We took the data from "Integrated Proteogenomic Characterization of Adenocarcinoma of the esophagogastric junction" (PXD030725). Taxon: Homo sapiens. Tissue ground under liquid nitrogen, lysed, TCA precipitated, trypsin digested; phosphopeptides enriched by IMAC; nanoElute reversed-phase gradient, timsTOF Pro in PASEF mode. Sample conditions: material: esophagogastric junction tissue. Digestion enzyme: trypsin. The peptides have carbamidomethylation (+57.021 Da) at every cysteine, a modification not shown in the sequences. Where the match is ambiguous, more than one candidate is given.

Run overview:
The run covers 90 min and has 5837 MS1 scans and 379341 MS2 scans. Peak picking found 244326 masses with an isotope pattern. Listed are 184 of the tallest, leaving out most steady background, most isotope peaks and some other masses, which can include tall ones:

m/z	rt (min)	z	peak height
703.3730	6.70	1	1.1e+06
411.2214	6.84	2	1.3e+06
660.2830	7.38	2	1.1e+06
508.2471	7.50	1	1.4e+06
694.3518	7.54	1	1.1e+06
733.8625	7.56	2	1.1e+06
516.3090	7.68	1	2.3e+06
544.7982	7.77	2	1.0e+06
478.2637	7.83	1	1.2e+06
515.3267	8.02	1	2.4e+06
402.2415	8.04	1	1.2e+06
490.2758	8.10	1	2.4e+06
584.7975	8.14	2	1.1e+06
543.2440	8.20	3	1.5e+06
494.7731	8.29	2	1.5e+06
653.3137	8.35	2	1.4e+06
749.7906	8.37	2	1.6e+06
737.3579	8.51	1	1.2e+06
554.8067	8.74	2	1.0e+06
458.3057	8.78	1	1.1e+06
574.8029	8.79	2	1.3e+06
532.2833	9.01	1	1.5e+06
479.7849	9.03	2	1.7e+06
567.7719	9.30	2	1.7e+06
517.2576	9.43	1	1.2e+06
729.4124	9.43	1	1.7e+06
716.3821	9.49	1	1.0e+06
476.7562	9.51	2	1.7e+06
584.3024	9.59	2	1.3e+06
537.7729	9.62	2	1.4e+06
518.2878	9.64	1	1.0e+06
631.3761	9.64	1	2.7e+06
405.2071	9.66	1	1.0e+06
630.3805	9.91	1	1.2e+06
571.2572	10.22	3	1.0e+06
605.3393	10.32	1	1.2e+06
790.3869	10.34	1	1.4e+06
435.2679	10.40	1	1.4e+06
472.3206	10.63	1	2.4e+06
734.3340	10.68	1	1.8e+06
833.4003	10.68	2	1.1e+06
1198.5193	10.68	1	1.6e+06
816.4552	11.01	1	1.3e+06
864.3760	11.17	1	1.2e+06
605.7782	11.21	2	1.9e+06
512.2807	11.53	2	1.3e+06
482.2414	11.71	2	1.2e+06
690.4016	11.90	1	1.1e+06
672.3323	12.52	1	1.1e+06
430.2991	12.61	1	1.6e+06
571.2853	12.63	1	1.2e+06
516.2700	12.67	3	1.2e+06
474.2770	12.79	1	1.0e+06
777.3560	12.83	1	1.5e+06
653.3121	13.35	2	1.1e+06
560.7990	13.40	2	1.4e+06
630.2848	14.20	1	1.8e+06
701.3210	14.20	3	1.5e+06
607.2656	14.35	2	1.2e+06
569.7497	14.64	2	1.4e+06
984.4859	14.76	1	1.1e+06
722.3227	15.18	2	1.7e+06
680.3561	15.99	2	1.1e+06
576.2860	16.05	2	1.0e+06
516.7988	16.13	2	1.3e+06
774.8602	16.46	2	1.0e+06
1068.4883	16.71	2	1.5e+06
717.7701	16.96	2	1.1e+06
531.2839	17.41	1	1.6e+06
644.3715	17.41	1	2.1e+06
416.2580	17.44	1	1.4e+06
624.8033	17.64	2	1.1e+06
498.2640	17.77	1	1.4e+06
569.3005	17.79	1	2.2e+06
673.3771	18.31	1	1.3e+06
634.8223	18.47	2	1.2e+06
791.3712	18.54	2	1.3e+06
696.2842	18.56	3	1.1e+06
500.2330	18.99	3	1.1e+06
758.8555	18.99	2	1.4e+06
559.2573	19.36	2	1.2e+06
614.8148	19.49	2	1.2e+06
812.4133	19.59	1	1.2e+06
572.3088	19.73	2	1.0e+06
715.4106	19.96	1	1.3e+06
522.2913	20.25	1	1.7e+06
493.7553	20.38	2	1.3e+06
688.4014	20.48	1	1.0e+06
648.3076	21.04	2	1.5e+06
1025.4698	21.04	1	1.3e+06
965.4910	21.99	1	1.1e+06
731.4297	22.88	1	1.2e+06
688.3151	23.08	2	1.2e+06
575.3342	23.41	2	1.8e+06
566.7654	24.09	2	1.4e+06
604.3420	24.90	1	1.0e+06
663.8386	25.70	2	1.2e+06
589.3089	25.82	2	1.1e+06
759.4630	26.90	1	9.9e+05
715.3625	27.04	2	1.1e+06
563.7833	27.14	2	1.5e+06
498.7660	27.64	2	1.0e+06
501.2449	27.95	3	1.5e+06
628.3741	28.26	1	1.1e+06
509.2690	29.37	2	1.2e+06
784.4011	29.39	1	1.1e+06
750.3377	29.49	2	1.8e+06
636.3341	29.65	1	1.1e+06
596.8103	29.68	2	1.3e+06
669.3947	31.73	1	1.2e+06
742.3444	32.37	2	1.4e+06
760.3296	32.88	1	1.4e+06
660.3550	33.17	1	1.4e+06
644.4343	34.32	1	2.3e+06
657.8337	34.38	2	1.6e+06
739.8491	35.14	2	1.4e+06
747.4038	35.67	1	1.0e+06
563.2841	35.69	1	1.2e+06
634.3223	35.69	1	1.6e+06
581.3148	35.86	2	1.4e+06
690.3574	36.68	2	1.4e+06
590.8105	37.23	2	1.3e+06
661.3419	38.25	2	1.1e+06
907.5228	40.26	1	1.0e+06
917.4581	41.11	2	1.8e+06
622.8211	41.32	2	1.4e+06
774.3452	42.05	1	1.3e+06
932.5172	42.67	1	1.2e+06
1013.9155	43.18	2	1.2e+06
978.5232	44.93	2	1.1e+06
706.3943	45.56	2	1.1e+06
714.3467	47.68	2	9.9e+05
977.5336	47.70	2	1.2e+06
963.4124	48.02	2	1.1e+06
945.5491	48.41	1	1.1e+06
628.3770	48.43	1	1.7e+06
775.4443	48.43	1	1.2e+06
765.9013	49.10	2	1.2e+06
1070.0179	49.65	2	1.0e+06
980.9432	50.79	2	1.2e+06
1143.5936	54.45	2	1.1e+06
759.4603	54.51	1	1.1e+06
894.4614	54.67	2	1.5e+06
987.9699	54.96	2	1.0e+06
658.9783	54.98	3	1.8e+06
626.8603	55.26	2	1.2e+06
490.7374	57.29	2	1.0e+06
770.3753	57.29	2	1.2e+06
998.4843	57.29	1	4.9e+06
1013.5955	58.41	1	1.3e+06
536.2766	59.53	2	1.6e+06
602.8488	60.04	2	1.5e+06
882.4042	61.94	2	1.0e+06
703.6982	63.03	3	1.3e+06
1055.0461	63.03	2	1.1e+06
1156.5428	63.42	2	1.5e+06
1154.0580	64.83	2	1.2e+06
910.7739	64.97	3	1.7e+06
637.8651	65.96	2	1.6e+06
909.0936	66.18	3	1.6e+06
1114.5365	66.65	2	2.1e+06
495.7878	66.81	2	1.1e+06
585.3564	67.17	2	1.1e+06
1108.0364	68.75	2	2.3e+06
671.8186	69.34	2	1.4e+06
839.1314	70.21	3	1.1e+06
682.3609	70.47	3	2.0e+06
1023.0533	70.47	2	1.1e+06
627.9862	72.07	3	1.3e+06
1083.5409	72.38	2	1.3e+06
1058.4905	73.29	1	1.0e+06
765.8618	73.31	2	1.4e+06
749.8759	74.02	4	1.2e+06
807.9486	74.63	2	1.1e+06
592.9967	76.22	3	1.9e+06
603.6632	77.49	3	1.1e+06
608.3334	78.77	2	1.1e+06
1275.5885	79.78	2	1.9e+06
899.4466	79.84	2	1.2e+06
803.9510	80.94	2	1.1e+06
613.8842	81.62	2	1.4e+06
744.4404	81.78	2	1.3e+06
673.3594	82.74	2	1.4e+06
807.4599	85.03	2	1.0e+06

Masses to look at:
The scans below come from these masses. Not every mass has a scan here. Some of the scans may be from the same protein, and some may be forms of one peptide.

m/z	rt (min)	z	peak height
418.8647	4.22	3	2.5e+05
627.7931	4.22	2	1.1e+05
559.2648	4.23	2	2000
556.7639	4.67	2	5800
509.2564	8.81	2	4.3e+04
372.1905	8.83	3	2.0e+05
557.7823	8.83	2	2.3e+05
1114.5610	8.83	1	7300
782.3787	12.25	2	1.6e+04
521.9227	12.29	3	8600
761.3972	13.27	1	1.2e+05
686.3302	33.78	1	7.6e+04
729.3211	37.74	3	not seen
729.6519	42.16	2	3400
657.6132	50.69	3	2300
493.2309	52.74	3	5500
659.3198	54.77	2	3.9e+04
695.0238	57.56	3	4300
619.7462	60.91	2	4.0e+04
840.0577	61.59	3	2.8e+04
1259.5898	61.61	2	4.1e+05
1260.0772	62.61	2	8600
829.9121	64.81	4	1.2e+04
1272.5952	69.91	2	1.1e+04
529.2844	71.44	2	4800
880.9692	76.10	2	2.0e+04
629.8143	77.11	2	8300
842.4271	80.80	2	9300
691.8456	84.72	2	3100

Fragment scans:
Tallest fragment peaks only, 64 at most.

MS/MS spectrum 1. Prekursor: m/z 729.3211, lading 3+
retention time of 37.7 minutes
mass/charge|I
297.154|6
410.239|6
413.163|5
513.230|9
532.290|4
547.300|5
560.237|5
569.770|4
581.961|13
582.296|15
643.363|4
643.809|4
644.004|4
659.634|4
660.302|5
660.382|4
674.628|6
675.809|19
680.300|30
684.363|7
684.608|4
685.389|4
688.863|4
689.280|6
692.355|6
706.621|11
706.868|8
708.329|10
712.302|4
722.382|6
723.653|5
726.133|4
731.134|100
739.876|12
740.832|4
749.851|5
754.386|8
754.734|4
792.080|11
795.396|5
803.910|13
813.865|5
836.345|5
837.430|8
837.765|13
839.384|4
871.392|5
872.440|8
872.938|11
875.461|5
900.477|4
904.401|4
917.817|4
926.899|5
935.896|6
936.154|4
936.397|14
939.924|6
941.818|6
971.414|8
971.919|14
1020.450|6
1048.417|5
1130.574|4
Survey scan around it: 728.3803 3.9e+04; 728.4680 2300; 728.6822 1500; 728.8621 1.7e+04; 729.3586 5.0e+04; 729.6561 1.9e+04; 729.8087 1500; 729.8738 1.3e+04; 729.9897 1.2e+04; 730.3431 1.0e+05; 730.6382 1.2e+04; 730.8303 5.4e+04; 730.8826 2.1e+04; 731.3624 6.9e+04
Best candidate: FPAEDEFPDLSAHNNHM[Oxidation]AK
Match probability: 99%
From: Creatine kinase B-type (CKB, P12277)
Assigned peaks: 513.230 = y9^2, 560.237 = b5, 569.770 = y10^2, 643.809 = y12-CH4SO^2, 675.809 = y12^2, 680.300 = y18^3, 689.280 = b6, 723.653 = p-NH3^3, 740.832 = y13-NH3^2, 813.865 = y14^2, 836.345 = b7, 839.384 = y15-CH4SO^2, 871.392 = y15^2, 926.899 = y16-H2O^2, 935.896 = y16^2, 936.397 = y16^2 M+1, 971.414 = y17^2, 971.919 = y17^2 M+1, 1048.417 = b9

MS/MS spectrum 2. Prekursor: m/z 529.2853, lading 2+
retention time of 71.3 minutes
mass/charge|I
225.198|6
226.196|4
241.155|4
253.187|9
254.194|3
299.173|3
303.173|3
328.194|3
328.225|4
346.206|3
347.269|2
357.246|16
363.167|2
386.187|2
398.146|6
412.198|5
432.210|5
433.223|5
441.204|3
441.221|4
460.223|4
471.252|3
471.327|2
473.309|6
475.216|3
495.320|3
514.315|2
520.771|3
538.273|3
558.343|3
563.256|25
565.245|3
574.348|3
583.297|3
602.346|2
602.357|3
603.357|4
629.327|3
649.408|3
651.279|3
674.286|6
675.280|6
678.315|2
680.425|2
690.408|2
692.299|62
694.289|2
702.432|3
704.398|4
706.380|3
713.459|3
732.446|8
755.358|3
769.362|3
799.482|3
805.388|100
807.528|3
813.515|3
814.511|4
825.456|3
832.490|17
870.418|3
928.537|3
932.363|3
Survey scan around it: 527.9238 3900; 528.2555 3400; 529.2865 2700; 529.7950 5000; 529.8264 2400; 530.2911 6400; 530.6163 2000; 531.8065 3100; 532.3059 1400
Best candidate: [Delta:H(2)C(2)]-LLIEMEQR
Match probability: 85%
From: Creatine kinase B-type (CKB, P12277)
Assigned peaks: 225.198 = a2, 253.187 = b2, 303.173 = y2, 432.210 = y3, 495.320 = b4, 520.771 = p-NH3^2, 563.256 = y4, 674.286 = y5-H2O, 675.280 = y5-NH3, 692.299 = y5, 805.388 = y6

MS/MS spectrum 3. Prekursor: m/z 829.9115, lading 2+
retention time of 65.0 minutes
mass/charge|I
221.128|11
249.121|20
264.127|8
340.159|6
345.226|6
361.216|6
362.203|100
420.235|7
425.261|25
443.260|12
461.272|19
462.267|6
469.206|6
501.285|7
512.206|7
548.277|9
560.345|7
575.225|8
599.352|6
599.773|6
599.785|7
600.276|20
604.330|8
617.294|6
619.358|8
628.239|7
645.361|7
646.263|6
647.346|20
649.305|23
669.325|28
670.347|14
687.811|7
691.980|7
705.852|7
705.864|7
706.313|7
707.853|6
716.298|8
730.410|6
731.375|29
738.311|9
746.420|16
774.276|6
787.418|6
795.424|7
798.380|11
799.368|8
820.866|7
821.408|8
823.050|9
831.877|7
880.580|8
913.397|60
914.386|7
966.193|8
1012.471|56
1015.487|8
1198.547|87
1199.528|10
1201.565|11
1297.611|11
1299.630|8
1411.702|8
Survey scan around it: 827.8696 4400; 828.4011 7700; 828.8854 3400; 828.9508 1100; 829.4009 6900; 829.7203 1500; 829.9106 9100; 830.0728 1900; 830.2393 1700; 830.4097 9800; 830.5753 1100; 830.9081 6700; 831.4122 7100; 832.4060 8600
Best candidate: TFLVWVN[Deamidated]EEDHLR
Match probability: 95%
From: Creatine kinase B-type (CKB, P12277)
Assigned peaks: 221.128 = a2, 249.121 = b2, 362.203 = b3, 425.261 = y3, 443.260 = b4-H2O, 461.272 = b4, 599.773 = y9^2, 619.358 = a5, 647.346 = b5, 649.305 = y10^2, 669.325 = y5, 705.852 = y11^2, 746.420 = b6, 798.380 = y6, 821.408 = p-NH3^2, 913.397 = y7, 1012.471 = y8, 1198.547 = y9, 1297.611 = y10

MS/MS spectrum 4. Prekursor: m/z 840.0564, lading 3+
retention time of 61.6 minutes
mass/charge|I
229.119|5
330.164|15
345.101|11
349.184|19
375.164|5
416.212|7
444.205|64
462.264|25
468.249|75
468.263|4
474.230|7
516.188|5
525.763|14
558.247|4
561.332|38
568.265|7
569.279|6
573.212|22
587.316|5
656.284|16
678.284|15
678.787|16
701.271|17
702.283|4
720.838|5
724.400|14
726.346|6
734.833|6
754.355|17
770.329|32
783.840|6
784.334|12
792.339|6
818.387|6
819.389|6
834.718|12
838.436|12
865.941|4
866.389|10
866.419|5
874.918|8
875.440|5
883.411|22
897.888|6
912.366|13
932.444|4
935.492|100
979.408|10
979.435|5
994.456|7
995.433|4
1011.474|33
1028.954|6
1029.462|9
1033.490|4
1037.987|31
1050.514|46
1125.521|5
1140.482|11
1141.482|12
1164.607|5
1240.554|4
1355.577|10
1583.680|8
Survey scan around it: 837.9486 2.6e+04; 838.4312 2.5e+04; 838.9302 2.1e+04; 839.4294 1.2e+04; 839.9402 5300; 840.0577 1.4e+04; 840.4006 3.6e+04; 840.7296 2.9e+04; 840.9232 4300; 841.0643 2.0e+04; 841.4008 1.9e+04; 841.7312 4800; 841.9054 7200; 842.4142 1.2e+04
Best candidate: TDLNPDNLQGGDDLDPNYVLSSR
Match probability: 99%
From: Creatine kinase B-type (CKB, P12277)
Assigned peaks: 229.119 = internal-DL, 330.164 = b3, 345.101 = internal-GGDD, 349.184 = y3, 375.164 = internal-PNY, 416.212 = a4, 444.205 = b4, 462.264 = y4, 468.249 = y8^2, 474.230 = internal-PNYV, 525.763 = y9^2, 561.332 = y5, 587.316 = internal-PNYVL, 656.284 = b6, 724.400 = y6, 754.355 = y14^2, 770.329 = b7, 818.387 = y15^2, 838.436 = y7, 866.389 = b8-NH3, 866.419 = y16-NH3^2, 874.918 = y16^2, 883.411 = b8, 935.492 = y8, 994.456 = b9-NH3, 1011.474 = b9, 1029.462 = y19-NH3^2, 1033.490 = y9-NH3, 1037.987 = y19^2, 1050.514 = y9, 1125.521 = b11, 1240.554 = b12, 1355.577 = b13, 1583.680 = b15

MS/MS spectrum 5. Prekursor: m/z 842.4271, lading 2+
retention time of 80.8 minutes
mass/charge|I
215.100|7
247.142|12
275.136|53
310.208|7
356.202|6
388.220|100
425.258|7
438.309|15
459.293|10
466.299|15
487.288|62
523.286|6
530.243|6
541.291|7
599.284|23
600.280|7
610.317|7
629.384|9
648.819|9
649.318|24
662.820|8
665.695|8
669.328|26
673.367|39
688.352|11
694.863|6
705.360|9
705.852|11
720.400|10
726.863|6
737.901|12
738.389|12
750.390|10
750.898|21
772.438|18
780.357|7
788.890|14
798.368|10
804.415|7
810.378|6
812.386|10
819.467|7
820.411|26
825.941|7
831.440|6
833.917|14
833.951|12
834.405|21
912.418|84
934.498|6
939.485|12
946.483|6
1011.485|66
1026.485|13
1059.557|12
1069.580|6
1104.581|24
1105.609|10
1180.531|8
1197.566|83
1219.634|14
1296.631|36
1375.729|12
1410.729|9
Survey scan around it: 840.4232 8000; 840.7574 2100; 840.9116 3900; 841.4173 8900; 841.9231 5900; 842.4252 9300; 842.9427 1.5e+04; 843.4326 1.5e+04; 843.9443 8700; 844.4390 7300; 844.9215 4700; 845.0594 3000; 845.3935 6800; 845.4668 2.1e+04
Compared with scan 3, the neutral mass is about 25.03 Da heavier. Recurring here: that scan's y3, y5 and y6.
Best candidate: [Delta:H(2)C(2)]-TFLVWVNEEDHLR
Match probability: 90%
From: Creatine kinase B-type (CKB, P12277)
Assigned peaks: 247.142 = a2, 275.136 = b2, 388.220 = b3, 425.258 = y3, 459.293 = a4, 487.288 = b4, 599.284 = y9^2, 648.819 = y10^2, 669.328 = y5, 673.367 = b5, 705.360 = y11^2, 772.438 = b6, 780.357 = y6-H2O, 798.368 = y6, 833.917 = p-NH3^2, 912.418 = y7, 1011.485 = y8, 1180.531 = y9-NH3, 1197.566 = y9, 1296.631 = y10

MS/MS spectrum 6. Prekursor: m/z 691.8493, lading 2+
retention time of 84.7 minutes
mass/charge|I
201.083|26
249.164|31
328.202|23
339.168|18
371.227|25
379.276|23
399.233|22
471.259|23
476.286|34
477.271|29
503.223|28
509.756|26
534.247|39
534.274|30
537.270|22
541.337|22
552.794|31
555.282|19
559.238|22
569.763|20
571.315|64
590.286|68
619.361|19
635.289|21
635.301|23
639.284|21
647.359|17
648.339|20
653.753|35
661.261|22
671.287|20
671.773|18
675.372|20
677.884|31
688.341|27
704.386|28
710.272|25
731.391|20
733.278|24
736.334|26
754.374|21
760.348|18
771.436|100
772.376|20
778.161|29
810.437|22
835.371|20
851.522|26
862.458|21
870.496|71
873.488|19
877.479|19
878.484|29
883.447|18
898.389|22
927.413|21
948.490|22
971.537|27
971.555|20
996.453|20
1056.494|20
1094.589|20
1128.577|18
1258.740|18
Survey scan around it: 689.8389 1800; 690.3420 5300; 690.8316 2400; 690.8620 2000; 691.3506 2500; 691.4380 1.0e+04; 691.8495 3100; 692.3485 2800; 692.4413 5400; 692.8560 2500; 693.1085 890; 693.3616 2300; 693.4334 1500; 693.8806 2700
Best candidate: [Delta:H(2)C(2)]-FFNVLTTNTDGK
Match probability: 35%
From: Gamma-glutamyl hydrolase (GGH, Q92820), if the peptide is right
Assigned peaks: 534.247 = y5, 534.274 = b4, 619.361 = a5, 635.301 = y6, 647.359 = b5, 736.334 = y7, 948.490 = y9

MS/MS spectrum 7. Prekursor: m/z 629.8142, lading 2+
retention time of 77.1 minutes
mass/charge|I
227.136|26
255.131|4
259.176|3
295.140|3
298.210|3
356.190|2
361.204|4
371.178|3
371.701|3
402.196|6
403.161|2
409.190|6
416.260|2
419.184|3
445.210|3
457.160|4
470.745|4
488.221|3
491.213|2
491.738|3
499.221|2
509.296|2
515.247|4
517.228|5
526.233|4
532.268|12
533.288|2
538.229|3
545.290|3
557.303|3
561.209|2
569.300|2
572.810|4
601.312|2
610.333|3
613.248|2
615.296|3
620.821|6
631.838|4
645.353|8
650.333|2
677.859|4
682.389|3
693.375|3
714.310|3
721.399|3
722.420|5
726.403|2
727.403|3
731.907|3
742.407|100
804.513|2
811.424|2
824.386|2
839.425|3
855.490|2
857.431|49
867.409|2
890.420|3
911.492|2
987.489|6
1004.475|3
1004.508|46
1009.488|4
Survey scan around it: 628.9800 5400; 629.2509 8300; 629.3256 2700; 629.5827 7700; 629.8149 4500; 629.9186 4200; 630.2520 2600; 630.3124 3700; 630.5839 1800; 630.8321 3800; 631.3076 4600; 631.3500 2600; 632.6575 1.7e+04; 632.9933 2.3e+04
Best candidate: [Delta:H(2)C(2)]-DLFDPIIEDR
Match probability: 80%
From: Creatine kinase B-type (CKB, P12277), if the peptide is right
Assigned peaks: 227.136 = a2, 255.131 = b2, 371.701 = y6^2, 402.196 = b3, 419.184 = y3, 499.221 = b4-H2O, 515.247 = y4-NH3, 517.228 = b4, 532.268 = y4, 620.821 = p-H2O^2, 645.353 = y5, 742.407 = y6, 839.425 = y7-H2O, 857.431 = y7, 987.489 = y8-NH3, 1004.508 = y8

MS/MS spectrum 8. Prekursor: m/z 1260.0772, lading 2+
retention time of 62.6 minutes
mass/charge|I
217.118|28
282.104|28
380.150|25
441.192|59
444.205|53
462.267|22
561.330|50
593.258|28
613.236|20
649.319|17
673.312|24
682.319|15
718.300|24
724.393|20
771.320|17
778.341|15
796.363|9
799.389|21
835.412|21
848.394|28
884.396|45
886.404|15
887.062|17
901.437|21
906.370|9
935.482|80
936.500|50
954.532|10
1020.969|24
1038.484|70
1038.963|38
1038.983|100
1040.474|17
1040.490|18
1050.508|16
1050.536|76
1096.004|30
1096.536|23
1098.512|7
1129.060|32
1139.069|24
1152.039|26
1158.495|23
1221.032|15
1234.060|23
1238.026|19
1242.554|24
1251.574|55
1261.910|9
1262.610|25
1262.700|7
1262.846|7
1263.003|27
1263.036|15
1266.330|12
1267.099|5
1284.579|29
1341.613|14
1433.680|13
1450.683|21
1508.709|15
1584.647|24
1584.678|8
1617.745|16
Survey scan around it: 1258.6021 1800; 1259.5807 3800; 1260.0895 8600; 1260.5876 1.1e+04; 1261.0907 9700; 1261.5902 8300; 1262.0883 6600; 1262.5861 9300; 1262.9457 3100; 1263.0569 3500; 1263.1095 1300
Against scan 4, this peptide measures about 0.99 Da heavier. Shared peaks include that scan's b4, y4, y5, y6, y8 and y9. Shifted by that mass, divided by the ion's charge: that scan's b7 to 771.320, b8 to 884.396, b15 to 1584.678, y19^2 to 1038.484.
Best candidate: TDLNPDN[Deamidated]LQGGDDLDPNYVLSSR
Match probability: 85%
From: Creatine kinase B-type (CKB, P12277)
Assigned peaks: 444.205 = b4, 462.267 = y4, 561.330 = y5, 724.393 = y6, 771.320 = b7, 884.396 = b8, 935.482 = y8, 1038.484 = y19^2, 1038.983 = y19^2 M+1, 1050.508 = y9, 1152.039 = y21^2, 1251.574 = p-NH3^2, 1433.680 = y13-NH3, 1450.683 = y13, 1584.678 = b15, 1617.745 = y15-H2O

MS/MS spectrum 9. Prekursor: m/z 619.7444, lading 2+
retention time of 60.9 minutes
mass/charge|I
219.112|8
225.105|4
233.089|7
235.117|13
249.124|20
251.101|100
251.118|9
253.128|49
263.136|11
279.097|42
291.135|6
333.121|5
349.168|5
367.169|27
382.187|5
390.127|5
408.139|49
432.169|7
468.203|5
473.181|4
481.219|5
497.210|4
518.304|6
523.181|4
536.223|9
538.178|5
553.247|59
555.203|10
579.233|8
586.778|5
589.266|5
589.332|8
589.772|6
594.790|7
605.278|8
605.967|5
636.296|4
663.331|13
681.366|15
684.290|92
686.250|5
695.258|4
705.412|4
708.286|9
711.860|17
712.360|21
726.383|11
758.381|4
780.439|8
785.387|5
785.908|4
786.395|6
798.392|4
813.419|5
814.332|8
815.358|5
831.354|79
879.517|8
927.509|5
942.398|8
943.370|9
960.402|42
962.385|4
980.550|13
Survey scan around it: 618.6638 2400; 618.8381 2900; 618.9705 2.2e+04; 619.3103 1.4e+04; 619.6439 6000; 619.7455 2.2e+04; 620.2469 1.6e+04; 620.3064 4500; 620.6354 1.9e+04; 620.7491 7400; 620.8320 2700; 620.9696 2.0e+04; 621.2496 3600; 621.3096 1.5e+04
Best candidate: DYEFMWNPH
Match probability: 99%
From: Creatine kinase B-type (CKB, P12277)
Assigned peaks: 235.117 = y2-H2O, 251.101 = a2, 253.128 = y2, 279.097 = b2, 367.169 = y3, 390.127 = b3-H2O, 408.139 = b3, 432.169 = internal-MWN, 536.223 = y4-NH3, 553.247 = y4, 555.203 = b4, 579.233 = internal-FMWN, 684.290 = y5, 686.250 = b5, 814.332 = y6-NH3, 831.354 = y6, 942.398 = y7-H2O, 943.370 = y7-NH3, 960.402 = y7

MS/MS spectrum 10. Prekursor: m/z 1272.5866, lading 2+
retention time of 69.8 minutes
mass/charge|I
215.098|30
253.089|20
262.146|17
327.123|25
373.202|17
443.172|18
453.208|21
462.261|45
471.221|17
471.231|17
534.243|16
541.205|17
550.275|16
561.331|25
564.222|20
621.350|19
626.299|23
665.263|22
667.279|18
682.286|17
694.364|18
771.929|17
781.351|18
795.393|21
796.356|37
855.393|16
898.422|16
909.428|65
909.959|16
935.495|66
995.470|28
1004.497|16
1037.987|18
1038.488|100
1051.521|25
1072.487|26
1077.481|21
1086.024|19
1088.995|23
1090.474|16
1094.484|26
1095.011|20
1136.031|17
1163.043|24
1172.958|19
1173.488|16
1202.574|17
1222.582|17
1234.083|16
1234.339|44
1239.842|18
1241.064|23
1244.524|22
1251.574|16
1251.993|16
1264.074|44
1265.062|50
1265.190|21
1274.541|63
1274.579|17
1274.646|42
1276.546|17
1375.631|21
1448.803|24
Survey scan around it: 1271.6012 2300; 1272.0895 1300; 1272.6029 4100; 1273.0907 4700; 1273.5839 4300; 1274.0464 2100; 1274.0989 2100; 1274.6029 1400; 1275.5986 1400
Best candidate: [Delta:H(2)C(2)]-TDLNPDNLQGGDDLDPNYVLSSR
Match probability: 35%
From: Creatine kinase B-type (CKB, P12277), if the peptide is right
Assigned peaks: 262.146 = y2, 462.261 = y4, 471.221 = internal-DNLQ, 561.331 = y5, 796.356 = b7, 909.428 = b8, 935.495 = y8, 1037.987 = y19^2, 1077.481 = b10-NH3, 1086.024 = y20-H2O^2, 1095.011 = y20^2, 1264.074 = p-NH3^2, 1375.631 = y12-H2O

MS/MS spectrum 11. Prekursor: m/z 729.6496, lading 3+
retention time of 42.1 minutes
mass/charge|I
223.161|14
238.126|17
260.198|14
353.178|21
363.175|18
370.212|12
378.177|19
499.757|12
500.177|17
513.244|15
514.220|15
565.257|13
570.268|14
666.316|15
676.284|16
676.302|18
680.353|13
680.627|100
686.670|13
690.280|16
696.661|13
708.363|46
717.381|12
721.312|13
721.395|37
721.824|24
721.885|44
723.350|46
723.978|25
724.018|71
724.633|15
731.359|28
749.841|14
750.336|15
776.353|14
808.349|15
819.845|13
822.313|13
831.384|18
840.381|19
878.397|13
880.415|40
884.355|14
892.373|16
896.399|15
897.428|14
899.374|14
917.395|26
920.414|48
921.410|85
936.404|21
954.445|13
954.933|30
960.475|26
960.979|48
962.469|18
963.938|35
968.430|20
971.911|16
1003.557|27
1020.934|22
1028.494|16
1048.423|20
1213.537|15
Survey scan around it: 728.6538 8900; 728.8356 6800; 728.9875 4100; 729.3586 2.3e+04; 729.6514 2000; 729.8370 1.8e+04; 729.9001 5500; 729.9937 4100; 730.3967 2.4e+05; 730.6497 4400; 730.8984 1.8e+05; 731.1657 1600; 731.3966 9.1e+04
Best candidate: unassigned

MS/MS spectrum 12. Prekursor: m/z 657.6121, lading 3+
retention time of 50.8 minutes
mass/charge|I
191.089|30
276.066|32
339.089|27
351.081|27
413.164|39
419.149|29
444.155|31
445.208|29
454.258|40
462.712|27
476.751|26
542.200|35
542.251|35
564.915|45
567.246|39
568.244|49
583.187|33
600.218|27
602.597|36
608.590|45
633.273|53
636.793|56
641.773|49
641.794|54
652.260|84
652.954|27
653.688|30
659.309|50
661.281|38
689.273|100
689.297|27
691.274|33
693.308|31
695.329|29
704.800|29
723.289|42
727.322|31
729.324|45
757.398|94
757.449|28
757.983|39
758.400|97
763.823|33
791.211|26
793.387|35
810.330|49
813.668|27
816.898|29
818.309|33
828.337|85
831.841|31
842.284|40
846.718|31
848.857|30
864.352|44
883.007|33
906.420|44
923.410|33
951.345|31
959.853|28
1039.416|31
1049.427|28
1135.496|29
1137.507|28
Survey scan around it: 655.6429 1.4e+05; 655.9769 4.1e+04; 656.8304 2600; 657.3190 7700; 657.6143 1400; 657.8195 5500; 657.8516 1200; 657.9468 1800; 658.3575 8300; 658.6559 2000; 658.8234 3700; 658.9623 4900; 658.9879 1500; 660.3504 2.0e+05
Against scan 1, the neutral mass is about 215.13 Da lighter. Recurring here: scan 1's b6. Moved by the same mass, divided by the ion's charge: that scan's y12^2 to 568.244 (y10^2 here), y15^2 to 763.823 (y13^2 here), y16^2 to 828.337 (y14^2 here), y18^3 to 608.590 (y16^3 here).
Best candidate: FPAEDEFPDLSAHNNHM
Match probability: 99%
From: Creatine kinase B-type (CKB, P12277)
Assigned peaks: 413.164 = internal-PAED, 445.208 = b4, 568.244 = y10^2, 608.590 = y16^3, 633.273 = y11-NH3^2, 641.794 = y11^2, 652.260 = y5, 661.281 = a6, 689.273 = b6, 723.289 = y6, 763.823 = y13^2, 810.330 = y7, 828.337 = y14^2, 923.410 = y8, 1135.496 = y10

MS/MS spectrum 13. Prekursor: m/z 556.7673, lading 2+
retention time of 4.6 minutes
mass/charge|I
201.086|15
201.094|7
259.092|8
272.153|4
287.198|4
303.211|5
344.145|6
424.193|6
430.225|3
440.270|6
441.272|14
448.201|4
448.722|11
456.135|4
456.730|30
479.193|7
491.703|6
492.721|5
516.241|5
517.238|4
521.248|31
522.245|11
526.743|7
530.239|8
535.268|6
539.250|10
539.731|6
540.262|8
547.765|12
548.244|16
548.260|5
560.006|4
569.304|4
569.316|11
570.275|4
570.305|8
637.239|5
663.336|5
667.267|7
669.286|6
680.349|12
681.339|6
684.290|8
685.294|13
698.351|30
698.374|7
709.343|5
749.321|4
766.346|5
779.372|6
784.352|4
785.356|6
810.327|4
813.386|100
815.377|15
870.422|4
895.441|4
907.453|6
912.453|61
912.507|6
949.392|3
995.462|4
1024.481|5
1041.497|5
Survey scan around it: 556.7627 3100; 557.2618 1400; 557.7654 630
Best candidate: AEVDEEHRK
Match probability: 99%
From: Biogenesis of lysosome-related organelles complex 1 subunit 5 (BLOC1S5, Q8TDH9)
Assigned peaks: 201.086 = b2, 259.092 = internal-EE, 303.211 = y2, 344.145 = internal-EVD, 440.270 = y3, 456.730 = y7^2, 521.248 = y8^2, 547.765 = p-H2O^2, 548.260 = p-NH3^2, 569.316 = y4, 680.349 = y5-H2O, 681.339 = y5-NH3, 698.351 = y5, 810.327 = b7, 813.386 = y6, 895.441 = y7-NH3, 912.453 = y7, 949.392 = b8-NH3, 1024.481 = y8-NH3, 1041.497 = y8

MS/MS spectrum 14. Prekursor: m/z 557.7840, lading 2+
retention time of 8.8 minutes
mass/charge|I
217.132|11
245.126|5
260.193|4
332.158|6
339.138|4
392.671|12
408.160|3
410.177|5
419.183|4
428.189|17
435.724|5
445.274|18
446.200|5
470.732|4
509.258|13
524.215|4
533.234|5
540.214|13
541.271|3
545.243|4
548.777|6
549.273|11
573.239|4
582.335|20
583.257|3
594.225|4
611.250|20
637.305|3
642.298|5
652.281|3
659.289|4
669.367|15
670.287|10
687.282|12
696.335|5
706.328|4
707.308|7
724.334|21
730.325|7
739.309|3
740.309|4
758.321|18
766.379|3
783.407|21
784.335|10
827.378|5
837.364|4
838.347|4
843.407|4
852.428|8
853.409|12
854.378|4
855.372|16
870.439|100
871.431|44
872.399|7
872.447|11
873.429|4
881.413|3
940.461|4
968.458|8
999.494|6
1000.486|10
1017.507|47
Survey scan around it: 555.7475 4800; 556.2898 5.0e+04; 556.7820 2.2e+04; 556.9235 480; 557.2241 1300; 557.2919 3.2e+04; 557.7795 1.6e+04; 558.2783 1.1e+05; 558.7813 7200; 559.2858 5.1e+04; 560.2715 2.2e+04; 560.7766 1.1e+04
Best candidate: PFSNSHNALK
Match probability: 99%
From: Creatine kinase B-type (CKB, P12277)
Assigned peaks: 217.132 = a2, 245.126 = b2, 260.193 = y2, 332.158 = b3, 339.138 = internal-NSH, 392.671 = b7^2, 410.177 = internal-SHNA, 419.183 = b8-H2O^2, 428.189 = b8^2, 435.724 = y8^2, 445.274 = y4, 446.200 = b4, 509.258 = y9^2, 533.234 = b5, 548.777 = p-H2O^2, 549.273 = p-NH3^2, 582.335 = y5, 642.298 = a6, 652.281 = b6-H2O, 669.367 = y6, 670.287 = b6, 766.379 = y7-NH3, 783.407 = y7, 784.335 = b7, 827.378 = a8, 837.364 = b8-H2O, 838.347 = b8-NH3, 852.428 = y8-H2O, 853.409 = y8-NH3, 855.372 = b8, 870.439 = y8, 940.461 = a9, 968.458 = b9, 999.494 = y9-H2O, 1000.486 = y9-NH3, 1017.507 = y9

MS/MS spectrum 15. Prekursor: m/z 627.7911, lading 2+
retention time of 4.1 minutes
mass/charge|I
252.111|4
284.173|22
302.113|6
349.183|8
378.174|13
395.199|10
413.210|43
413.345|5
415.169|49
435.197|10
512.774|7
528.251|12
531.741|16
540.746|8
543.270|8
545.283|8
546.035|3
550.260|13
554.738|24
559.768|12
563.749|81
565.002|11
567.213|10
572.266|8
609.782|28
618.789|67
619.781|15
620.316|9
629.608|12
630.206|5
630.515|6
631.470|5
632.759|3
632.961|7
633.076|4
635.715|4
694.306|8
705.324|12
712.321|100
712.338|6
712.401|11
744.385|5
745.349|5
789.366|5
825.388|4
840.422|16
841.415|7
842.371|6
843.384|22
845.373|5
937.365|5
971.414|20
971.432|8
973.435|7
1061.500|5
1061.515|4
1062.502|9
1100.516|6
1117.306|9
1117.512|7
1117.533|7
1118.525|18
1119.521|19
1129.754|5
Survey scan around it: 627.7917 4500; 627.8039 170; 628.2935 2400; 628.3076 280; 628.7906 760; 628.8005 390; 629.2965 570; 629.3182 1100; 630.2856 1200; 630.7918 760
Best candidate: HGGYKPSDEHK
Match probability: 99%
From: Creatine kinase B-type (CKB, P12277)
Assigned peaks: 252.111 = b3, 284.173 = y2, 349.183 = internal-GYK, 395.199 = y3-H2O, 413.210 = y3, 415.169 = b4, 528.251 = y4, 543.270 = b5, 550.260 = y10-H2O^2, 554.738 = b10^2, 618.789 = p-H2O^2, 694.306 = y6-H2O, 712.321 = y6, 840.422 = y7, 842.371 = b8, 971.414 = b9, 1100.516 = y10-NH3, 1117.533 = y10

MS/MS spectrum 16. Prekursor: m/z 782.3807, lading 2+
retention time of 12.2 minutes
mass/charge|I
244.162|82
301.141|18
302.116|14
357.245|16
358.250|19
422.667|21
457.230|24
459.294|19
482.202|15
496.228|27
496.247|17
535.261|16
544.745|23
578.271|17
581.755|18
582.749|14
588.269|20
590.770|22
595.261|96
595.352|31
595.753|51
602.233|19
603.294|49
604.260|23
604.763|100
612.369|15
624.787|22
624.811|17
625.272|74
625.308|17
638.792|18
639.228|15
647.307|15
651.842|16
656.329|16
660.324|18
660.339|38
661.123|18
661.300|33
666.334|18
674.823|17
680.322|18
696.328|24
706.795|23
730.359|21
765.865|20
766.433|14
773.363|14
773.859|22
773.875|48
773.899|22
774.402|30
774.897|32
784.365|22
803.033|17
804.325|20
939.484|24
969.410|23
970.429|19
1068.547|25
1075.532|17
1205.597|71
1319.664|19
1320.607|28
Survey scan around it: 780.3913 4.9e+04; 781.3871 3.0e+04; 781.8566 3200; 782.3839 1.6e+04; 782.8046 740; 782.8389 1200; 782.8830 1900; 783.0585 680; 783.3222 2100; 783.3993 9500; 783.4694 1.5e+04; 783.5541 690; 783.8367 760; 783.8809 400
Best candidate: NMIHETNEHTLPK
Match probability: 99%
From: Biogenesis of lysosome-related organelles complex 1 subunit 5 (BLOC1S5, Q8TDH9)
Assigned peaks: 244.162 = y2, 357.245 = y3, 496.228 = b4, 595.261 = b10-H2O^2, 595.352 = y5, 595.753 = b10-NH3^2, 603.294 = y10^2, 604.260 = b10^2, 625.272 = b5, 773.363 = p-H2O^2, 773.859 = p-H2O^2 M+1, 773.875 = p-NH3^2, 939.484 = y8, 969.410 = b8, 1068.547 = y9, 1205.597 = y10, 1320.607 = b11

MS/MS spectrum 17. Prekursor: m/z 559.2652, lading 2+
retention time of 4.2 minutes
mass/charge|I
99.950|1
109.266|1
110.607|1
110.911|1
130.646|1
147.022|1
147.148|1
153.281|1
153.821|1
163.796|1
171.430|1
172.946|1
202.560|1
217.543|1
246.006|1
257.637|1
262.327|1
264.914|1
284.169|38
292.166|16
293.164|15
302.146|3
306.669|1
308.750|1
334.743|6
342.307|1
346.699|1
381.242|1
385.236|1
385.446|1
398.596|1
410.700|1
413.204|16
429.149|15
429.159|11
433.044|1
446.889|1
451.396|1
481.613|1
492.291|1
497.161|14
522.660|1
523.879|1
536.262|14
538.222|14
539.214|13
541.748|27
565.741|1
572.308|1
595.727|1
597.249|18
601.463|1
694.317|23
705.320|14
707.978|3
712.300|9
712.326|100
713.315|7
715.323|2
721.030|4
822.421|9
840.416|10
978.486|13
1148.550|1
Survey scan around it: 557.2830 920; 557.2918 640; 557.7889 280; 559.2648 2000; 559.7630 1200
Best candidate: GGYKPSDEHK
Match probability: 40%
From: Creatine kinase B-type (CKB, P12277), if the peptide is right
Assigned peaks: 284.169 = y2, 292.166 = internal-YK, 429.159 = internal-PSDE, 694.317 = y6-H2O, 705.320 = b7, 712.326 = y6, 822.421 = y7-H2O, 840.416 = y7

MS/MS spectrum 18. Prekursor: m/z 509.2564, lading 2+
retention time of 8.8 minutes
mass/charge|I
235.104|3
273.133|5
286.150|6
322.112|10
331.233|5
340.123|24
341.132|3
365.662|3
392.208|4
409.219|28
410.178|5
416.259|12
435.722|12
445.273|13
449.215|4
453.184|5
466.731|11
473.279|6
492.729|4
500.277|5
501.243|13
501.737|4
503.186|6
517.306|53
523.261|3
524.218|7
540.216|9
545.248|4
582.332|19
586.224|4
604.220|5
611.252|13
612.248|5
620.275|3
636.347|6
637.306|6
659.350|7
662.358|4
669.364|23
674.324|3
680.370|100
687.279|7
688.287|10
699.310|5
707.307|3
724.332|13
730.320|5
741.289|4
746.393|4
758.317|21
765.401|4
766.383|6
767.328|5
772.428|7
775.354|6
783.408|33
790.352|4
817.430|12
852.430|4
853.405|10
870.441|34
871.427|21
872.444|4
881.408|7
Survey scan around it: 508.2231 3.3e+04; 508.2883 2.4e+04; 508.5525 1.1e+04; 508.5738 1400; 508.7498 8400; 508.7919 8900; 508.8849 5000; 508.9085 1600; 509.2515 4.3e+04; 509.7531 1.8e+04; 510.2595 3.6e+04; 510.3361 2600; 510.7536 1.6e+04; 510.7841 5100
Compared with scan 14, this peptide measures about 97.06 Da lighter. The peaks in common include that scan's y4, y5, y6, y7, y8 and y8^2. Moved by the same mass: scan 14's b3 to 235.104 (b2 here), b7 to 687.279 (b6 here), b8 to 758.317 (b7 here).
Best candidate: FSNSHNALK
Match probability: 99%
From: Creatine kinase B-type (CKB, P12277)
Assigned peaks: 235.104 = b2, 331.233 = y3, 392.208 = y7^2, 410.178 = internal-SHNA, 435.722 = y8^2, 445.273 = y4, 453.184 = internal-NSHN, 582.332 = y5, 669.364 = y6, 687.279 = b6, 730.320 = a7, 741.289 = b7-NH3, 758.317 = b7, 765.401 = y7-H2O, 766.383 = y7-NH3, 783.408 = y7, 852.430 = y8-H2O, 870.441 = y8

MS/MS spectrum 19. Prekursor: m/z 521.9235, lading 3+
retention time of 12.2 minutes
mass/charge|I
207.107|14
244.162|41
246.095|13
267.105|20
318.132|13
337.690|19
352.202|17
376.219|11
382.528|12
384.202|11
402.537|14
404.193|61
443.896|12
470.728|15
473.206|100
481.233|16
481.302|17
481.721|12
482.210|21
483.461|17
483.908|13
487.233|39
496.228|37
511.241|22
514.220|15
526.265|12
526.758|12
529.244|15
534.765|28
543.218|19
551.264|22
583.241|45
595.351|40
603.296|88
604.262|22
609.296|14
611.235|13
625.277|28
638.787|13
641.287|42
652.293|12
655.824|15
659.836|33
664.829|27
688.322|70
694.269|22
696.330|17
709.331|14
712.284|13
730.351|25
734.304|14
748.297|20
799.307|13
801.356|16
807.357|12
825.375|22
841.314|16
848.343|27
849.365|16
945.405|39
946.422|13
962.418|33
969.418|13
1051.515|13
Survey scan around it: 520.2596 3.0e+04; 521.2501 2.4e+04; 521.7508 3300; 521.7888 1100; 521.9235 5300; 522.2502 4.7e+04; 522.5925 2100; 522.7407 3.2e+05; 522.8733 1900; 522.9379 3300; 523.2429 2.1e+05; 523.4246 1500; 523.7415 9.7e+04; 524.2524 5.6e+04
Same neutral mass as scan 16, in a different charge state and at about the same time. Shared peaks include that scan's b4, b5, b8, b10^2, y2, y5 and y10^2.
Best candidate: NMIHETNEHTLPK
Match probability: 99%
From: Biogenesis of lysosome-related organelles complex 1 subunit 5 (BLOC1S5, Q8TDH9)
Assigned peaks: 244.162 = y2, 246.095 = b2, 483.908 = y12^3, 496.228 = b4, 526.265 = y9-NH3^2, 534.765 = y9^2, 595.351 = y5, 603.296 = y10^2, 604.262 = b10^2, 625.277 = b5, 652.293 = b11-NH3^2, 659.836 = y11^2, 709.331 = b12^2, 969.418 = b8, 1051.515 = y9-NH3
Looks chimeric with: VPCHFPCK [z=2] - 404.193 = y3, 551.264 = y4, 641.287 = b5, 688.322 = y5, 945.405 = y7

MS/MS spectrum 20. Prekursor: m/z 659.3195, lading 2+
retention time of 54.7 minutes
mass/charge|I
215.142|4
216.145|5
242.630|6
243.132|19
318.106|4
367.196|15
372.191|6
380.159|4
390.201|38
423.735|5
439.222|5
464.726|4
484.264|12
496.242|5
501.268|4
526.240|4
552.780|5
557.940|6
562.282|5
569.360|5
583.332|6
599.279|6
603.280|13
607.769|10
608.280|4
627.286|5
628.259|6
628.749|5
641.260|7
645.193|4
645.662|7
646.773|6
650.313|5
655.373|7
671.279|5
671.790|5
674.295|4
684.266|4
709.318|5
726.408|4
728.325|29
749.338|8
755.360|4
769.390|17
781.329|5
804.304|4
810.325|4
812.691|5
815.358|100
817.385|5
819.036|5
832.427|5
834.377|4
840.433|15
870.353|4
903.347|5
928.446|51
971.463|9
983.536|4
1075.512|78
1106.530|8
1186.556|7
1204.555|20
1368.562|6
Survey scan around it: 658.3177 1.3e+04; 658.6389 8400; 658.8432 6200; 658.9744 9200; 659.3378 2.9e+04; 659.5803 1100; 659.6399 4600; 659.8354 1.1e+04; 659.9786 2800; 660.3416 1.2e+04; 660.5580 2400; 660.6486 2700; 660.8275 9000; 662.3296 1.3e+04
Best candidate: IEFISTMEGYK
Match probability: 99%
From: Gamma-glutamyl hydrolase (GGH, Q92820)
Assigned peaks: 215.142 = a2, 243.132 = b2, 367.196 = y3, 372.191 = b3-H2O, 390.201 = b3, 464.726 = y8^2, 496.242 = y4, 627.286 = y5, 650.313 = p-H2O^2, 728.325 = y6, 815.358 = y7, 928.446 = y8, 1075.512 = y9, 1186.556 = y10-H2O, 1204.555 = y10

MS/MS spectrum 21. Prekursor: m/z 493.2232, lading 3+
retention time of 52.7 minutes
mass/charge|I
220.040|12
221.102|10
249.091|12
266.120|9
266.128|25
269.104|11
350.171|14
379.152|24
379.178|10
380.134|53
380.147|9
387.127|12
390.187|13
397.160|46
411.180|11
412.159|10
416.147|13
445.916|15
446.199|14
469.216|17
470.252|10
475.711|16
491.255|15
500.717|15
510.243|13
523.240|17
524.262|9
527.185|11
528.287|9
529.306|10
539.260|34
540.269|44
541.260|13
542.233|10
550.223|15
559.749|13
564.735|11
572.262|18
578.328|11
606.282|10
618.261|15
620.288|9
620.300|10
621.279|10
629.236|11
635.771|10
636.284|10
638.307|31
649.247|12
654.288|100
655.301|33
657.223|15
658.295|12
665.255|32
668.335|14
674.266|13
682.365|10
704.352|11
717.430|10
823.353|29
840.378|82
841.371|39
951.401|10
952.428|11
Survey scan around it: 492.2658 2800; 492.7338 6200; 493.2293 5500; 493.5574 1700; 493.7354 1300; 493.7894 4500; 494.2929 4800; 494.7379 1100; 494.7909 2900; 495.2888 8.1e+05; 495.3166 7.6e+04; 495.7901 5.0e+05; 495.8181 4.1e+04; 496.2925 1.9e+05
Best candidate: QHMLQWDNFMK
Match probability: 99%
From: Biogenesis of lysosome-related organelles complex 1 subunit 5 (BLOC1S5, Q8TDH9)
Assigned peaks: 266.128 = b2, 269.104 = internal-HM, 379.152 = b3-H2O, 380.134 = b3-NH3, 397.160 = b3, 475.711 = y7-H2O^2, 510.243 = b4, 539.260 = y4, 541.260 = y8^2, 620.300 = b5-H2O, 621.279 = b5-NH3, 636.284 = y5-H2O, 638.307 = b5, 654.288 = y5, 823.353 = y6-NH3, 840.378 = y6, 951.401 = y7-NH3

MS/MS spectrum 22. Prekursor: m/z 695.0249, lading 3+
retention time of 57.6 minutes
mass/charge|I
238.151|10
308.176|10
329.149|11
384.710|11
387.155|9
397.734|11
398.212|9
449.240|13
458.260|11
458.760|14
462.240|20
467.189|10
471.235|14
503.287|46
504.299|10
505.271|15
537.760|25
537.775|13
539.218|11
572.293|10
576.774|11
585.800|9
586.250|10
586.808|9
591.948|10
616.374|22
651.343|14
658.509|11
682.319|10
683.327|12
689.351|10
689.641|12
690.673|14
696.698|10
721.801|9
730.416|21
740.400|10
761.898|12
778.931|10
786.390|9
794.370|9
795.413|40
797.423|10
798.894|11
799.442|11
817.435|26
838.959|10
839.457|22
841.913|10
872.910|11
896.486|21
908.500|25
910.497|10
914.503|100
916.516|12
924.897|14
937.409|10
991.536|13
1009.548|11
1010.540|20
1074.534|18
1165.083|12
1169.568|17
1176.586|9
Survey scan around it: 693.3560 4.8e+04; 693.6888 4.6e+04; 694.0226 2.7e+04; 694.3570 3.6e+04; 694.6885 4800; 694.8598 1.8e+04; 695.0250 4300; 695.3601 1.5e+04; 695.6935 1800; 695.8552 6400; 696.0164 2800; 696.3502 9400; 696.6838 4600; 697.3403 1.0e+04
Best candidate: NPHLGYILTCPSNLGTGLR
Match probability: 99%
From: Creatine kinase B-type (CKB, P12277)
Assigned peaks: 398.212 = b7^2, 449.240 = y9-NH3^2, 462.240 = b4, 471.235 = internal-HLGY, 503.287 = y5, 505.271 = b9^2, 537.775 = y10^2, 576.774 = b10-NH3^2, 616.374 = y6, 682.319 = b6, 689.351 = p-NH3^3, 730.416 = y7, 795.413 = b7, 799.442 = y8-H2O, 896.486 = y9-H2O, 908.500 = b8, 914.503 = y9, 991.536 = b9-H2O, 1009.548 = b9, 1074.534 = y10, 1169.568 = b10

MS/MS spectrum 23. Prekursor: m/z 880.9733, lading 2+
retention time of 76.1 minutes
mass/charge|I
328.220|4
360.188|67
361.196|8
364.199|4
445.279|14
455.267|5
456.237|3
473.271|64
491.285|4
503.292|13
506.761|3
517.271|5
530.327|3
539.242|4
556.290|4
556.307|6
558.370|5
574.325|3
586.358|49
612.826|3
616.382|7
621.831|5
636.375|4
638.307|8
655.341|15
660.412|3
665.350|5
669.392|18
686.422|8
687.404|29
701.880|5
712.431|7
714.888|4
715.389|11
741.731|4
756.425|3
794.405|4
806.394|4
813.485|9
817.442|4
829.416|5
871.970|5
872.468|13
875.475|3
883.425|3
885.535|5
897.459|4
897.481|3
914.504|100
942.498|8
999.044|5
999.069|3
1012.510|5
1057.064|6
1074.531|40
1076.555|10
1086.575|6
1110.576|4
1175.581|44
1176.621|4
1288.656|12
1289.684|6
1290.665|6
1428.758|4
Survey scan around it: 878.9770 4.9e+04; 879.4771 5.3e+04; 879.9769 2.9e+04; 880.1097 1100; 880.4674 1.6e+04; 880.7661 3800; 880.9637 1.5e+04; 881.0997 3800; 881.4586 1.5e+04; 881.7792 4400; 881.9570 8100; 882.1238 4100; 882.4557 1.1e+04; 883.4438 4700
Against scan 22, the neutral mass is about 322.12 Da lighter. Shared peaks include that scan's y5, y6, y9 and y10.
Best candidate: [Delta:H(2)C(2)]-LGYILTCPSNLGTGLR
Match probability: 90%
From: Creatine kinase B-type (CKB, P12277) (or a close relative)
Assigned peaks: 328.220 = internal-ILT, 360.188 = b3, 445.279 = a4, 455.267 = b4-H2O, 473.271 = b4, 491.285 = internal-YILT, 503.292 = y5, 586.358 = b5, 616.382 = y6, 669.392 = b6-H2O, 687.404 = b6, 817.442 = y8, 829.416 = b7-H2O, 871.970 = p-H2O^2, 872.468 = p-NH3^2, 897.481 = y9-NH3, 914.504 = y9, 1074.531 = y10, 1175.581 = y11, 1288.656 = y12

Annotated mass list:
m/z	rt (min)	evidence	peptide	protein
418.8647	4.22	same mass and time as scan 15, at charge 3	HGGYKPSDEHK	CKB
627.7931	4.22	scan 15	HGGYKPSDEHK	CKB
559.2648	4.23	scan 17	GGYKPSDEHK (only a guess)	CKB, if the peptide is right
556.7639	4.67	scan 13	AEVDEEHRK	BLOC1S5
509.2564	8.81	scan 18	FSNSHNALK	CKB
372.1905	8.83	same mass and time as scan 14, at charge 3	PFSNSHNALK	CKB
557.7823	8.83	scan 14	PFSNSHNALK	CKB
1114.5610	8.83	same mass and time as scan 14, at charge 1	PFSNSHNALK	CKB
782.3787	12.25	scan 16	NMIHETNEHTLPK	BLOC1S5
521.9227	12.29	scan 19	NMIHETNEHTLPK	BLOC1S5
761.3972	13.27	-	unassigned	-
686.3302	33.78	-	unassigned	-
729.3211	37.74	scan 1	FPAEDEFPDLSAHNNHM[Oxidation]AK	CKB
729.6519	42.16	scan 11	unassigned	-
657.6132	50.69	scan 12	FPAEDEFPDLSAHNNHM	CKB
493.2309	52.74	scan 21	QHMLQWDNFMK	BLOC1S5
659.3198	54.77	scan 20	IEFISTMEGYK	GGH
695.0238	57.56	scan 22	NPHLGYILTCPSNLGTGLR	CKB
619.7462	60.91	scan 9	DYEFMWNPH	CKB
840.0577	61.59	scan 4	TDLNPDNLQGGDDLDPNYVLSSR	CKB
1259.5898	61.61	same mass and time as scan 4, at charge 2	TDLNPDNLQGGDDLDPNYVLSSR	CKB
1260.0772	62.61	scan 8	TDLNPDN[Deamidated]LQGGDDLDPNYVLSSR	CKB
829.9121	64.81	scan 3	TFLVWVN[Deamidated]EEDHLR	CKB
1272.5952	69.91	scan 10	[Delta:H(2)C(2)]-TDLNPDNLQGGDDLDPNYVLSSR (only a guess)	CKB, if the peptide is right
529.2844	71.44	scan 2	[Delta:H(2)C(2)]-LLIEMEQR	CKB
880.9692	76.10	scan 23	[Delta:H(2)C(2)]-LGYILTCPSNLGTGLR	CKB (or a close relative)
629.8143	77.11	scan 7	[Delta:H(2)C(2)]-DLFDPIIEDR (uncertain)	CKB, if the peptide is right
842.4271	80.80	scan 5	[Delta:H(2)C(2)]-TFLVWVNEEDHLR	CKB
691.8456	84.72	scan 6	[Delta:H(2)C(2)]-FFNVLTTNTDGK (only a guess)	GGH, if the peptide is right

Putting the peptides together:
- Scans 1, 2, 3, 4, 5, 8, 9, 12, 14, 15, 18, 22 and 23: 11 peptides of Creatine kinase B-type (CKB, P12277). These scans cover residues 2-11, 14-32, 97-130, 224-236, 268-292 and 359-366 of its 381 residues. 1 of the peptides could also come from a close relative. Scans 7, 10 and 17 may belong here too.
- Scans 13, 16, 19 and 21: 3 peptides of Biogenesis of lysosome-related organelles complex 1 subunit 5 (BLOC1S5, Q8TDH9). These scans cover residues 81-93, 140-150 and 157-165 of its 187 residues.